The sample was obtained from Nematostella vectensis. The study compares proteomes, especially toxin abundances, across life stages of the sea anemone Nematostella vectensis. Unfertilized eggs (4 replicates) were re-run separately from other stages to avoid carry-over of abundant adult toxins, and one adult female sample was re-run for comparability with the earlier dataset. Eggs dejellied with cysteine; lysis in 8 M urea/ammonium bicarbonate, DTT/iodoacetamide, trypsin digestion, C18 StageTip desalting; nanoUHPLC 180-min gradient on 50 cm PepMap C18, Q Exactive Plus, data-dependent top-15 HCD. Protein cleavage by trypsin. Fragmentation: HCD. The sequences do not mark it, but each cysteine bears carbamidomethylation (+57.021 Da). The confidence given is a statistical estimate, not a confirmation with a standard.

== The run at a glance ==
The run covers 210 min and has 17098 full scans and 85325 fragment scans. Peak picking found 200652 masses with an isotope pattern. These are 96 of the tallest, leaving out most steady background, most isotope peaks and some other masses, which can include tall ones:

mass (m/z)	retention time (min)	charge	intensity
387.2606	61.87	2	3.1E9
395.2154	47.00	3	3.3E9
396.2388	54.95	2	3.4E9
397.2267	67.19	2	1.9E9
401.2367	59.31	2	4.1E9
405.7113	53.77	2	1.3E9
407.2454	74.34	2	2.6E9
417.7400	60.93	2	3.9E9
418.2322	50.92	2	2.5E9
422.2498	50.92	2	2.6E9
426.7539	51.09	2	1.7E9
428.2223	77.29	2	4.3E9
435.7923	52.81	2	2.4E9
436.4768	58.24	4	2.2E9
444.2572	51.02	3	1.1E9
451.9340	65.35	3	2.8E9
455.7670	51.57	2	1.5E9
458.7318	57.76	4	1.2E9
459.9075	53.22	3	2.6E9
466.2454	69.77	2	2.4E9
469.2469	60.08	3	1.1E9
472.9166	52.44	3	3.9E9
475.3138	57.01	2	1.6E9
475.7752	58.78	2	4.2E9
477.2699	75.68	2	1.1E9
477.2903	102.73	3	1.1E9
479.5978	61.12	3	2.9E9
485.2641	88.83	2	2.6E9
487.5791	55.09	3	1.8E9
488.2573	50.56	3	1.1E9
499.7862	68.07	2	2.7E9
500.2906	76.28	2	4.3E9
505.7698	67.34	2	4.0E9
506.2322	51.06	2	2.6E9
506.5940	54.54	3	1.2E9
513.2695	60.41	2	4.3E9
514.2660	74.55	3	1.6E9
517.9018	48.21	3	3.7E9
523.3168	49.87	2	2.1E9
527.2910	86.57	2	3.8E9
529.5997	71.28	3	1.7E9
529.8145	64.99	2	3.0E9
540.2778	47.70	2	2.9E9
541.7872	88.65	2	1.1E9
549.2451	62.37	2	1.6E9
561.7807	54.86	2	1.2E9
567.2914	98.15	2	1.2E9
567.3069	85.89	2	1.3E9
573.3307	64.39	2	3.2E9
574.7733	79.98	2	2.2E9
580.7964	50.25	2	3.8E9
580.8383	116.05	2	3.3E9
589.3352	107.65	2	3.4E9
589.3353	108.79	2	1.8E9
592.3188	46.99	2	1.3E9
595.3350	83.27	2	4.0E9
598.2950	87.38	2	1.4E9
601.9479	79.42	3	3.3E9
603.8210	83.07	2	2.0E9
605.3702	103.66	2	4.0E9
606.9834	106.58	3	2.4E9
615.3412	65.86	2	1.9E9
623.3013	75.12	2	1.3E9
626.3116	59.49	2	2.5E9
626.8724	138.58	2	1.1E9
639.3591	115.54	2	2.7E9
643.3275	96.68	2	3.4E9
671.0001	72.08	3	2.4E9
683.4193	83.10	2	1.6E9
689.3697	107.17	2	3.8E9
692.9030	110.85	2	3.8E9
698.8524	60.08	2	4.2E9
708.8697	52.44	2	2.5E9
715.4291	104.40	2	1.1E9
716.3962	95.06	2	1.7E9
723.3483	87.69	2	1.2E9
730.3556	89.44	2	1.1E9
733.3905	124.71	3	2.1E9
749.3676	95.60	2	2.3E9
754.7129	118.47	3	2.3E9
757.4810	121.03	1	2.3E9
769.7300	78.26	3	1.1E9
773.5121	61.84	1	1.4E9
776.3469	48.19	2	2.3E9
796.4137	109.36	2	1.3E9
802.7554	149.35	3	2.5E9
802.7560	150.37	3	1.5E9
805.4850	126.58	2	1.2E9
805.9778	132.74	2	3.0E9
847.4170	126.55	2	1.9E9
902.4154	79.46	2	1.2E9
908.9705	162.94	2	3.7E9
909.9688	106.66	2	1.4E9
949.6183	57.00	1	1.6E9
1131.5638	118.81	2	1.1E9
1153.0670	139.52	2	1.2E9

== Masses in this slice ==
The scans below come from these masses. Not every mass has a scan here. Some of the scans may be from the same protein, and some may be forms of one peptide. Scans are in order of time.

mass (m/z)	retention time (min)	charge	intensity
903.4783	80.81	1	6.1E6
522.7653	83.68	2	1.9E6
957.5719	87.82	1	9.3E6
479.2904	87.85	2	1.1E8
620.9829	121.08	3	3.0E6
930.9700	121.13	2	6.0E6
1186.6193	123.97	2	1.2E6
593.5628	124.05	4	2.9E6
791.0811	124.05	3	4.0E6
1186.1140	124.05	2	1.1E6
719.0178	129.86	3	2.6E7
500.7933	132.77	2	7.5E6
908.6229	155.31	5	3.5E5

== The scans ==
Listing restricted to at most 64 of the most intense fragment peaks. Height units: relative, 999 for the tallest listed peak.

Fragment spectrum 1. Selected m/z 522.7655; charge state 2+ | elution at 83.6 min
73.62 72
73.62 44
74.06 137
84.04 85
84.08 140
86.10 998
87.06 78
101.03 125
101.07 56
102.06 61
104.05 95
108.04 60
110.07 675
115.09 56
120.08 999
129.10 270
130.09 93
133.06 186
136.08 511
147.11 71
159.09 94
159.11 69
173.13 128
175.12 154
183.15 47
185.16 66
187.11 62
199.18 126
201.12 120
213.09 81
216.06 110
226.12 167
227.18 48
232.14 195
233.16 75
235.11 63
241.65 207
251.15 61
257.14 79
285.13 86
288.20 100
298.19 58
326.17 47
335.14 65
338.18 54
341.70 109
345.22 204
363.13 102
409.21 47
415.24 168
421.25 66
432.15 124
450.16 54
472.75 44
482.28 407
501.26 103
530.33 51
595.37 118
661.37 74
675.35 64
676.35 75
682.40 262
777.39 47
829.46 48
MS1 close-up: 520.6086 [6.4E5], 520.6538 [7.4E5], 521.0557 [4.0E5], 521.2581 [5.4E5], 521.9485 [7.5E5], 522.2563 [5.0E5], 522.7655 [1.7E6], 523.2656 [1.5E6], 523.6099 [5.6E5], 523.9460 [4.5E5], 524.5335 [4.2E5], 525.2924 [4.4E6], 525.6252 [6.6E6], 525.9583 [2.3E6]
Peptide call: (carb)-GDFSIHIGR 0.90
From: Nucleoside diphosphate kinase (NEMVEDRAFT_v1g169568, A7SE68)
Fragment matches:
73.62 72 n/a
73.62 44 n/a
74.06 137 n/a
84.04 85 n/a
84.08 140 n/a
86.10 998 immonium L/I
87.06 78 n/a
101.03 125 b1+
101.07 56 n/a
102.06 61 n/a
104.05 95 n/a
108.04 60 n/a
110.07 675 immonium H
115.09 56 n/a
120.08 999 immonium F
129.10 270 n/a
130.09 93 n/a
133.06 186 n/a
136.08 511 n/a
147.11 71 n/a
159.09 94 n/a
159.11 69 n/a
173.13 128 internal SI-CO
175.12 154 y1+
183.15 47 n/a
185.16 66 n/a
187.11 62 n/a
199.18 126 n/a
201.12 120 internal SI
213.09 81 n/a
216.06 110 b2+
226.12 167 n/a
227.18 48 n/a
232.14 195 y2+
233.16 75 n/a
235.11 63 internal FS
241.65 207 y4++
251.15 61 internal IH
257.14 79 n/a
285.13 86 n/a
288.20 100 n/a
298.19 58 y5++
326.17 47 n/a
335.14 65 a3+
338.18 54 internal SIH
341.70 109 y6++
345.22 204 y3+
363.13 102 b3+
409.21 47 n/a
415.24 168 y7++
421.25 66 n/a
432.15 124 b4-H2O+
450.16 54 b4+
472.75 44 y8++
482.28 407 y4+
501.26 103 n/a
530.33 51 n/a
595.37 118 y5+
661.37 74 n/a
675.35 64 n/a
676.35 75 n/a
682.40 262 y6+
777.39 47 n/a
829.46 48 y7+

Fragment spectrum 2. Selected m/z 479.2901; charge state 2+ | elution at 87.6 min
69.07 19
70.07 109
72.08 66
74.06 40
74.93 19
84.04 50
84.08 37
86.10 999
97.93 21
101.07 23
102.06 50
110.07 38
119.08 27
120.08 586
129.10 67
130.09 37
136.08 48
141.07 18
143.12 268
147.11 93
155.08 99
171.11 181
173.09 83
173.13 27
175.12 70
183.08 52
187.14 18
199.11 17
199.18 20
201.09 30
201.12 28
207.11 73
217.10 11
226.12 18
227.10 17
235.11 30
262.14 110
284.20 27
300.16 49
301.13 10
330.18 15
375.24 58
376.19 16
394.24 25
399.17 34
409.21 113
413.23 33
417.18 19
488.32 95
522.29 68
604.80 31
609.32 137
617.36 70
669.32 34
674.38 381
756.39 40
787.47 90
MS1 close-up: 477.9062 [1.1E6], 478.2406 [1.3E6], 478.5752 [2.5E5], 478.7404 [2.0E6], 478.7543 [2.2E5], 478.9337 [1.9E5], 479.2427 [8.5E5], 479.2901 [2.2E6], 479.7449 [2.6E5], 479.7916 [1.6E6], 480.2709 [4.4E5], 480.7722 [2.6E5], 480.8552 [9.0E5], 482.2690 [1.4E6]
Peptide call: GLIGEIISR 0.99
From: Nucleoside diphosphate kinase (NEMVEDRAFT_v1g169568, A7SE68)
Fragment matches:
69.07 19 n/a
70.07 109 n/a
72.08 66 n/a
74.06 40 n/a
74.93 19 n/a
84.04 50 immonium E-H2O
84.08 37 n/a
86.10 999 immonium L/I
97.93 21 n/a
101.07 23 n/a
102.06 50 immonium E
110.07 38 n/a
119.08 27 n/a
120.08 586 n/a
129.10 67 n/a
130.09 37 n/a
136.08 48 n/a
141.07 18 n/a
143.12 268 a2+
147.11 93 n/a
155.08 99 n/a
171.11 181 b2+
173.09 83 n/a
173.13 27 internal IS-CO
175.12 70 y1+
183.08 52 n/a
187.14 18 n/a
199.11 17 n/a
199.18 20 n/a
201.09 30 n/a
201.12 28 internal IS
207.11 73 n/a
217.10 11 n/a
226.12 18 n/a
227.10 17 n/a
235.11 30 n/a
262.14 110 n/a
284.20 27 b3+
300.16 49 internal IGE
301.13 10 n/a
330.18 15 n/a
375.24 58 y3+
376.19 16 n/a
394.24 25 y7++
399.17 34 n/a
409.21 113 n/a
413.23 33 n/a
417.18 19 n/a
488.32 95 y4+
522.29 68 n/a
604.80 31 n/a
609.32 137 n/a
617.36 70 y5+
669.32 34 n/a
674.38 381 y6+
756.39 40 n/a
787.47 90 y7+
Likely interfering peptide: EAFSLFDK [z=2] - 147.11 [y1+], 201.09 [b2+], 262.14 [y2+], 409.21 [y3+], 522.29 [y4+], 609.32 [y5+], 756.39 [y6+]

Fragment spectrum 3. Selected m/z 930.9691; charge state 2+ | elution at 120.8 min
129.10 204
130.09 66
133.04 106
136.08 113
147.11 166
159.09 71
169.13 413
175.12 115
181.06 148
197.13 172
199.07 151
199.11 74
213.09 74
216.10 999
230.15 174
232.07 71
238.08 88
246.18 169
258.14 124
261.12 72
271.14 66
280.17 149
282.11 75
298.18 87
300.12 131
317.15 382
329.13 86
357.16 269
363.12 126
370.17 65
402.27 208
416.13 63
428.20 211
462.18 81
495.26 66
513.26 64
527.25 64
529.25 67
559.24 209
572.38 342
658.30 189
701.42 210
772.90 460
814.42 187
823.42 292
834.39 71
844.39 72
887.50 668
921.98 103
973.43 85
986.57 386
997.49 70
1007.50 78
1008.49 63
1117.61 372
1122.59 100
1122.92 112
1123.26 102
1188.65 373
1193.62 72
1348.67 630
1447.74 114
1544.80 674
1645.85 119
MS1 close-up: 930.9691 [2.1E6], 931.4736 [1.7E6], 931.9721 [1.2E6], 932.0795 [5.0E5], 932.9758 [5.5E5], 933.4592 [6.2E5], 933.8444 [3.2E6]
Peptide call: SQTPVCAMVWEGLGVVK 0.99
From: Nucleoside diphosphate kinase (NEMVEDRAFT_v1g169568, A7SE68)
Fragment matches:
129.10 204 y1-H2O+
130.09 66 y1-NH3+
133.04 106 immonium C(cam)
136.08 113 n/a
147.11 166 y1+
159.09 71 immonium W
169.13 413 internal PV-CO
175.12 115 n/a
181.06 148 n/a
197.13 172 internal PV
199.07 151 b2-NH3+
199.11 74 internal TP
213.09 74 n/a
216.10 999 b2+
230.15 174 n/a
232.07 71 internal CA
238.08 88 n/a
246.18 169 y2+
258.14 124 n/a
261.12 72 n/a
271.14 66 n/a
280.17 149 internal TPV-H2O
282.11 75 n/a
298.18 87 internal TPV
300.12 131 b3-NH3+
317.15 382 b3+
329.13 86 n/a
357.16 269 internal PVC
363.12 126 internal CAM
370.17 65 n/a
402.27 208 y4+
416.13 63 n/a
428.20 211 internal PVCA
462.18 81 internal VCAM
495.26 66 b5-H2O+
513.26 64 b5+
527.25 64 n/a
529.25 67 n/a
559.24 209 internal PVCAM
572.38 342 y6+
658.30 189 internal PVCAMV
701.42 210 y7+
772.90 460 y14++
814.42 187 y15-H2O++
823.42 292 y15++
834.39 71 n/a
844.39 72 n/a
887.50 668 y8+
921.98 103 n/a
973.43 85 n/a
986.57 386 y9+
997.49 70 n/a
1007.50 78 n/a
1008.49 63 n/a
1117.61 372 y10+
1122.59 100 n/a
1122.92 112 n/a
1123.26 102 n/a
1188.65 373 y11+
1193.62 72 n/a
1348.67 630 y12+
1447.74 114 y13+
1544.80 674 y14+
1645.85 119 y15+

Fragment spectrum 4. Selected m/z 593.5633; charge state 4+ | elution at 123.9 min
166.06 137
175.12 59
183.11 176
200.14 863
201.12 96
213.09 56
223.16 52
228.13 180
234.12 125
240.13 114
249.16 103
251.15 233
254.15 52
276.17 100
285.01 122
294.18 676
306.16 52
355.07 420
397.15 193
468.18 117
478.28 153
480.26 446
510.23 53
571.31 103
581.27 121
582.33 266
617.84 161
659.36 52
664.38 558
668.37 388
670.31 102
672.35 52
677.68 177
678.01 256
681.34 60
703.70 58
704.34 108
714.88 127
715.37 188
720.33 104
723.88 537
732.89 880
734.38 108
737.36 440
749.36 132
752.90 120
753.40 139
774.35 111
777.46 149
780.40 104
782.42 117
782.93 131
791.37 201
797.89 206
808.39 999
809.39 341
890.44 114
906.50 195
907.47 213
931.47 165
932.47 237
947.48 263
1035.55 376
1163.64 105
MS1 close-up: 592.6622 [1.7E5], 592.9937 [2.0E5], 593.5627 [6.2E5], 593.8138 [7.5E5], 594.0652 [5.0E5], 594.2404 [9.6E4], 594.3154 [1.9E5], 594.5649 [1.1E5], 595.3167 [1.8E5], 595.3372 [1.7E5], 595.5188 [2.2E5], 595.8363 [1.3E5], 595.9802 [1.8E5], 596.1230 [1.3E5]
Peptide call: NIIHGSDAVETAKEEIALWFK 0.99
From: Nucleoside diphosphate kinase (NEMVEDRAFT_v1g169568, A7SE68)
Fragment matches:
166.06 137 n/a
175.12 59 n/a
183.11 176 n/a
200.14 863 a2+
201.12 96 n/a
213.09 56 n/a
223.16 52 internal IH-CO
228.13 180 b2+
234.12 125 n/a
240.13 114 n/a
249.16 103 n/a
251.15 233 internal IH
254.15 52 n/a
276.17 100 y2-H2O+
285.01 122 n/a
294.18 676 y2+
306.16 52 n/a
355.07 420 n/a
397.15 193 internal HGSD
468.18 117 n/a
478.28 153 b4+
480.26 446 y3+
510.23 53 n/a
571.31 103 n/a
581.27 121 n/a
582.33 266 y9++
617.84 161 y10++
659.36 52 n/a
664.38 558 y5+
668.37 388 y11++
670.31 102 n/a
672.35 52 n/a
677.68 177 y18+++
678.01 256 y18+++ M+1
681.34 60 n/a
703.70 58 n/a
704.34 108 n/a
714.88 127 n/a
715.37 188 y19+++
720.33 104 b7-NH3+
723.88 537 y12-H2O++
732.89 880 y12++
734.38 108 n/a
737.36 440 b7+
749.36 132 n/a
752.90 120 n/a
753.40 139 n/a
774.35 111 n/a
777.46 149 y6+
780.40 104 a8+
782.42 117 y13++
782.93 131 n/a
791.37 201 b8-NH3+
797.89 206 b15++
808.39 999 b8+
809.39 341 n/a
890.44 114 b9-NH3+
906.50 195 y7+
907.47 213 n/a
931.47 165 n/a
932.47 237 n/a
947.48 263 y17++
1035.55 376 y8+
1163.64 105 y9+

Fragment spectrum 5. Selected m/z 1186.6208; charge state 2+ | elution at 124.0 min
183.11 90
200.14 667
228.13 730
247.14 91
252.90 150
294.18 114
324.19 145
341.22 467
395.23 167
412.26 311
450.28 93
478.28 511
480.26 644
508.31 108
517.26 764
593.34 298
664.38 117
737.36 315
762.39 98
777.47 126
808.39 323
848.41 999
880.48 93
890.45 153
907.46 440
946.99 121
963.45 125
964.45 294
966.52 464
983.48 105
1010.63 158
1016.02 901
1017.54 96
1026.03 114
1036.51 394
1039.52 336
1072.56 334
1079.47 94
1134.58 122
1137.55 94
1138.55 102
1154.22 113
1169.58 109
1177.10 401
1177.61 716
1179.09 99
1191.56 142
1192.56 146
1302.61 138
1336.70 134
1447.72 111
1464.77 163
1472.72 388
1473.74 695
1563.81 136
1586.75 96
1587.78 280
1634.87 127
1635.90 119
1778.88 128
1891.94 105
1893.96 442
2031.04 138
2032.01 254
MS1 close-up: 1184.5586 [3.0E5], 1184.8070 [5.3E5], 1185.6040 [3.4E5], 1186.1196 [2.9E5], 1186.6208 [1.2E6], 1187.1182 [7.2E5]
Peptide call: NIIHGSDAVETAKEEIALWFK picked at isotope +1 0.99
From: Nucleoside diphosphate kinase (NEMVEDRAFT_v1g169568, A7SE68)
Fragment matches:
183.11 90 n/a
200.14 667 a2+
228.13 730 b2+
247.14 91 n/a
252.90 150 n/a
294.18 114 y2+
324.19 145 b3-NH3+
341.22 467 b3+
395.23 167 n/a
412.26 311 n/a
450.28 93 a4+
478.28 511 b4+
480.26 644 y3+
508.31 108 n/a
517.26 764 n/a
593.34 298 y4+
664.38 117 y5+
737.36 315 b7+
762.39 98 n/a
777.47 126 y6+
808.39 323 b8+
848.41 999 n/a
880.48 93 n/a
890.45 153 b9-NH3+
907.46 440 b9+
946.99 121 n/a
963.45 125 n/a
964.45 294 n/a
966.52 464 n/a
983.48 105 n/a
1010.63 158 n/a
1016.02 901 y18++
1017.54 96 y8-H2O+
1026.03 114 n/a
1036.51 394 b10+
1039.52 336 b19++
1072.56 334 y19++
1079.47 94 n/a
1134.58 122 n/a
1137.55 94 b11+
1138.55 102 b11+ M+1
1154.22 113 n/a
1169.58 109 n/a
1177.10 401 precursor-H2O++
1177.61 716 precursor-NH3++
1179.09 99 n/a
1191.56 142 b12-NH3+
1192.56 146 b12-NH3+ M+1
1302.61 138 n/a
1336.70 134 b13+
1447.72 111 b14-H2O+
1464.77 163 y12+
1472.72 388 n/a
1473.74 695 n/a
1563.81 136 y13+
1586.75 96 n/a
1587.78 280 n/a
1634.87 127 y14+
1635.90 119 n/a
1778.88 128 b17+
1891.94 105 b18+
1893.96 442 y17+
2031.04 138 y18+
2032.01 254 n/a

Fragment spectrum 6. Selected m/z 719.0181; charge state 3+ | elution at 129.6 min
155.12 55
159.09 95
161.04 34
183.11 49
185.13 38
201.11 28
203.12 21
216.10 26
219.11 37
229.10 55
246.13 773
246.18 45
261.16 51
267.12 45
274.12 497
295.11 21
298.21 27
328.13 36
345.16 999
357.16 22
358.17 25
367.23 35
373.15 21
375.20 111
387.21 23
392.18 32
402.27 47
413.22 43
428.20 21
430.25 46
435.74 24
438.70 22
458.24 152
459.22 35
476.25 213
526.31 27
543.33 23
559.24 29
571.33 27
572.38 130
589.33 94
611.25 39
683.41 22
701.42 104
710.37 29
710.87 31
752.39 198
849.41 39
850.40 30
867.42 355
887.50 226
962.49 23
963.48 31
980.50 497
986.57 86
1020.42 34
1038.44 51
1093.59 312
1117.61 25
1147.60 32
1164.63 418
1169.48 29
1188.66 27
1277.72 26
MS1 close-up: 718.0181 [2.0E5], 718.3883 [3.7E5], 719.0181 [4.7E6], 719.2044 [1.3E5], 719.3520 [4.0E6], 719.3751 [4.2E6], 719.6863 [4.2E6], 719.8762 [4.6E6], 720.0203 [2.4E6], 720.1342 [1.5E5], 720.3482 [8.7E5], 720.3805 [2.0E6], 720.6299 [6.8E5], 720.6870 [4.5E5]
Compared with scan 3, this peptide measures about 294.11 Da heavier. Recurring here: scan 3's y2+, y4+, y6+, y7+, y8+, y9+ and y10+. Moved by the same mass: that scan's b3+ to 611.25 (b5+ here).
Peptide call: YMSQTPVCAMVWEGLGVVK 0.99
From: Nucleoside diphosphate kinase (NEMVEDRAFT_v1g169568, A7SE68)
Fragment matches:
155.12 55 n/a
159.09 95 immonium W
161.04 34 n/a
183.11 49 n/a
185.13 38 n/a
201.11 28 n/a
203.12 21 n/a
216.10 26 n/a
219.11 37 n/a
229.10 55 n/a
246.13 773 n/a
246.18 45 y2+
261.16 51 n/a
267.12 45 a2+
274.12 497 n/a
295.11 21 b2+
298.21 27 n/a
328.13 36 n/a
345.16 999 n/a
357.16 22 n/a
358.17 25 n/a
367.23 35 n/a
373.15 21 n/a
375.20 111 n/a
387.21 23 n/a
392.18 32 n/a
402.27 47 y4+
413.22 43 n/a
428.20 21 n/a
430.25 46 n/a
435.74 24 y8-NH3++
438.70 22 n/a
458.24 152 n/a
459.22 35 n/a
476.25 213 n/a
526.31 27 n/a
543.33 23 n/a
559.24 29 n/a
571.33 27 n/a
572.38 130 y6+
589.33 94 n/a
611.25 39 b5+
683.41 22 y7-H2O+
701.42 104 y7+
710.37 29 n/a
710.87 31 n/a
752.39 198 n/a
849.41 39 n/a
850.40 30 n/a
867.42 355 n/a
887.50 226 y8+
962.49 23 n/a
963.48 31 n/a
980.50 497 n/a
986.57 86 y9+
1020.42 34 b9-H2O+
1038.44 51 b9+
1093.59 312 n/a
1117.61 25 y10+
1147.60 32 n/a
1164.63 418 n/a
1169.48 29 b10+
1188.66 27 n/a
1277.72 26 n/a

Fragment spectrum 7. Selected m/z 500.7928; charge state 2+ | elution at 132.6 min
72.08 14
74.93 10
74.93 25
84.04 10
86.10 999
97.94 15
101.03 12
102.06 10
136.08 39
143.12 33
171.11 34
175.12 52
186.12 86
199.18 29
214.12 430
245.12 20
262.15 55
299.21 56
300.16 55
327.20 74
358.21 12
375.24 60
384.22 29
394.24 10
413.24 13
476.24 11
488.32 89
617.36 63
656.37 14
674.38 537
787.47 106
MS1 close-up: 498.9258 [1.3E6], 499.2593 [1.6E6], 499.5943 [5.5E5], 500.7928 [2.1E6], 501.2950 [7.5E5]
Against scan 2, the neutral mass is about 43.01 Da heavier. The peaks in common include scan 2's y1+, y3+, y4+, y5+, y6+, y7+ and y7++. Moved by the same mass: scan 2's b2+ to 214.12, b3+ to 327.20.
Peptide call: (carb)-GLIGEIISR 0.90
From: Nucleoside diphosphate kinase (NEMVEDRAFT_v1g169568, A7SE68)
Fragment matches:
72.08 14 n/a
74.93 10 n/a
74.93 25 n/a
84.04 10 immonium E-H2O
86.10 999 immonium L/I
97.94 15 n/a
101.03 12 b1+
102.06 10 immonium E
136.08 39 n/a
143.12 33 internal IG-CO
171.11 34 internal IG
175.12 52 y1+
186.12 86 a2+
199.18 29 n/a
214.12 430 b2+
245.12 20 y2-NH3+
262.15 55 y2+
299.21 56 a3+
300.16 55 internal IGE
327.20 74 b3+
358.21 12 y3-NH3+
375.24 60 y3+
384.22 29 b4+
394.24 10 y7++
413.24 13 internal LIGE
476.24 11 n/a
488.32 89 y4+
617.36 63 y5+
656.37 14 y6-H2O+
674.38 537 y6+
787.47 106 y7+

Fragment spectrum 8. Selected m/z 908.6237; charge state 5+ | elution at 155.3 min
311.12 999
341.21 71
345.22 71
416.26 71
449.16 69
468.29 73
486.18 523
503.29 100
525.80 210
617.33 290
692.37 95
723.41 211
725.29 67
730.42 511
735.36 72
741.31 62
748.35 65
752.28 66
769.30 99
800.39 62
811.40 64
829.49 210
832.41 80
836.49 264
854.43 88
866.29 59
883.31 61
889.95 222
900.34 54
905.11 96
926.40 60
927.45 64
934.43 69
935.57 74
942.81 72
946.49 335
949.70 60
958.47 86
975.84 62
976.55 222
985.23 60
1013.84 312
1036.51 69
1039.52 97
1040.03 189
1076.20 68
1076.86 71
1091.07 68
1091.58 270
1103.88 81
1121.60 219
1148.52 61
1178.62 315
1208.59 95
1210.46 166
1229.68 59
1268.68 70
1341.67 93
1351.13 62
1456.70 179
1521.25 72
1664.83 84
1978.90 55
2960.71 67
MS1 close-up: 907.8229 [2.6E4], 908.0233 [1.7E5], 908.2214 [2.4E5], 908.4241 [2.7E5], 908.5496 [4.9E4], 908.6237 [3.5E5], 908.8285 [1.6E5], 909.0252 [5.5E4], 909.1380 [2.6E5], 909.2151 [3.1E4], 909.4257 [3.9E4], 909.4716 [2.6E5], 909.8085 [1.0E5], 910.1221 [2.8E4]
Peptide call: NIIHGSDAVETAKEEIALWFKDDELVDWTPCNNPWMYE picked at isotope +3 0.90
From: Nucleoside diphosphate kinase (NEMVEDRAFT_v1g169568, A7SE68)
Fragment matches:
311.12 999 y2+
341.21 71 b3+
345.22 71 n/a
416.26 71 n/a
449.16 69 n/a
468.29 73 n/a
486.18 523 internal PCNN
503.29 100 n/a
525.80 210 n/a
617.33 290 n/a
692.37 95 n/a
723.41 211 n/a
725.29 67 y5+
730.42 511 n/a
735.36 72 n/a
741.31 62 n/a
748.35 65 n/a
752.28 66 n/a
769.30 99 internal PCNNPW
800.39 62 n/a
811.40 64 n/a
829.49 210 n/a
832.41 80 n/a
836.49 264 n/a
854.43 88 b16++
866.29 59 n/a
883.31 61 n/a
889.95 222 b17++
900.34 54 n/a
905.11 96 n/a
926.40 60 n/a
927.45 64 n/a
934.43 69 n/a
935.57 74 n/a
942.81 72 n/a
946.49 335 b18++
949.70 60 n/a
958.47 86 n/a
975.84 62 n/a
976.55 222 n/a
985.23 60 n/a
1013.84 312 b27+++
1036.51 69 b10+
1039.52 97 b19++
1040.03 189 b19++ M+1
1076.20 68 n/a
1076.86 71 n/a
1091.07 68 n/a
1091.58 270 n/a
1103.88 81 n/a
1121.60 219 n/a
1148.52 61 n/a
1178.62 315 n/a
1208.59 95 b12+
1210.46 166 y9+
1229.68 59 n/a
1268.68 70 n/a
1341.67 93 n/a
1351.13 62 n/a
1456.70 179 n/a
1521.25 72 n/a
1664.83 84 n/a
1978.90 55 n/a
2960.71 67 n/a

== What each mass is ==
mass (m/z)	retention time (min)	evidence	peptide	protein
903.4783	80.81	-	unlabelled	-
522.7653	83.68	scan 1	(carb)-GDFSIHIGR	Nucleoside diphosphate kinase (A7SE68)
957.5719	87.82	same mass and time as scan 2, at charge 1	GLIGEIISR	Nucleoside diphosphate kinase (A7SE68)
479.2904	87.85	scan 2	GLIGEIISR	Nucleoside diphosphate kinase (A7SE68)
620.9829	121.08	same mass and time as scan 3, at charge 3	SQTPVCAMVWEGLGVVK	Nucleoside diphosphate kinase (A7SE68)
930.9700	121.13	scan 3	SQTPVCAMVWEGLGVVK	Nucleoside diphosphate kinase (A7SE68)
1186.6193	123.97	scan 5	NIIHGSDAVETAKEEIALWFK picked at isotope +1	Nucleoside diphosphate kinase (A7SE68)
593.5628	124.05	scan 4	NIIHGSDAVETAKEEIALWFK	Nucleoside diphosphate kinase (A7SE68)
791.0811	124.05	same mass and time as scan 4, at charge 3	NIIHGSDAVETAKEEIALWFK	Nucleoside diphosphate kinase (A7SE68)
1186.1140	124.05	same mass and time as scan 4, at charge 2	NIIHGSDAVETAKEEIALWFK	Nucleoside diphosphate kinase (A7SE68)
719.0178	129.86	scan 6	YMSQTPVCAMVWEGLGVVK	Nucleoside diphosphate kinase (A7SE68)
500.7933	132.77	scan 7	(carb)-GLIGEIISR	Nucleoside diphosphate kinase (A7SE68)
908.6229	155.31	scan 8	NIIHGSDAVETAKEEIALWFKDDELVDWTPCNNPWMYE picked at isotope +3	Nucleoside diphosphate kinase (A7SE68)

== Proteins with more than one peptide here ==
- Scans 1, 2, 3, 4, 5, 6, 7 and 8: 6 peptides of Nucleoside diphosphate kinase (NEMVEDRAFT_v1g169568, A7SE68). These scans cover residues 19-27, 67-85 and 106-152 of its 152 residues.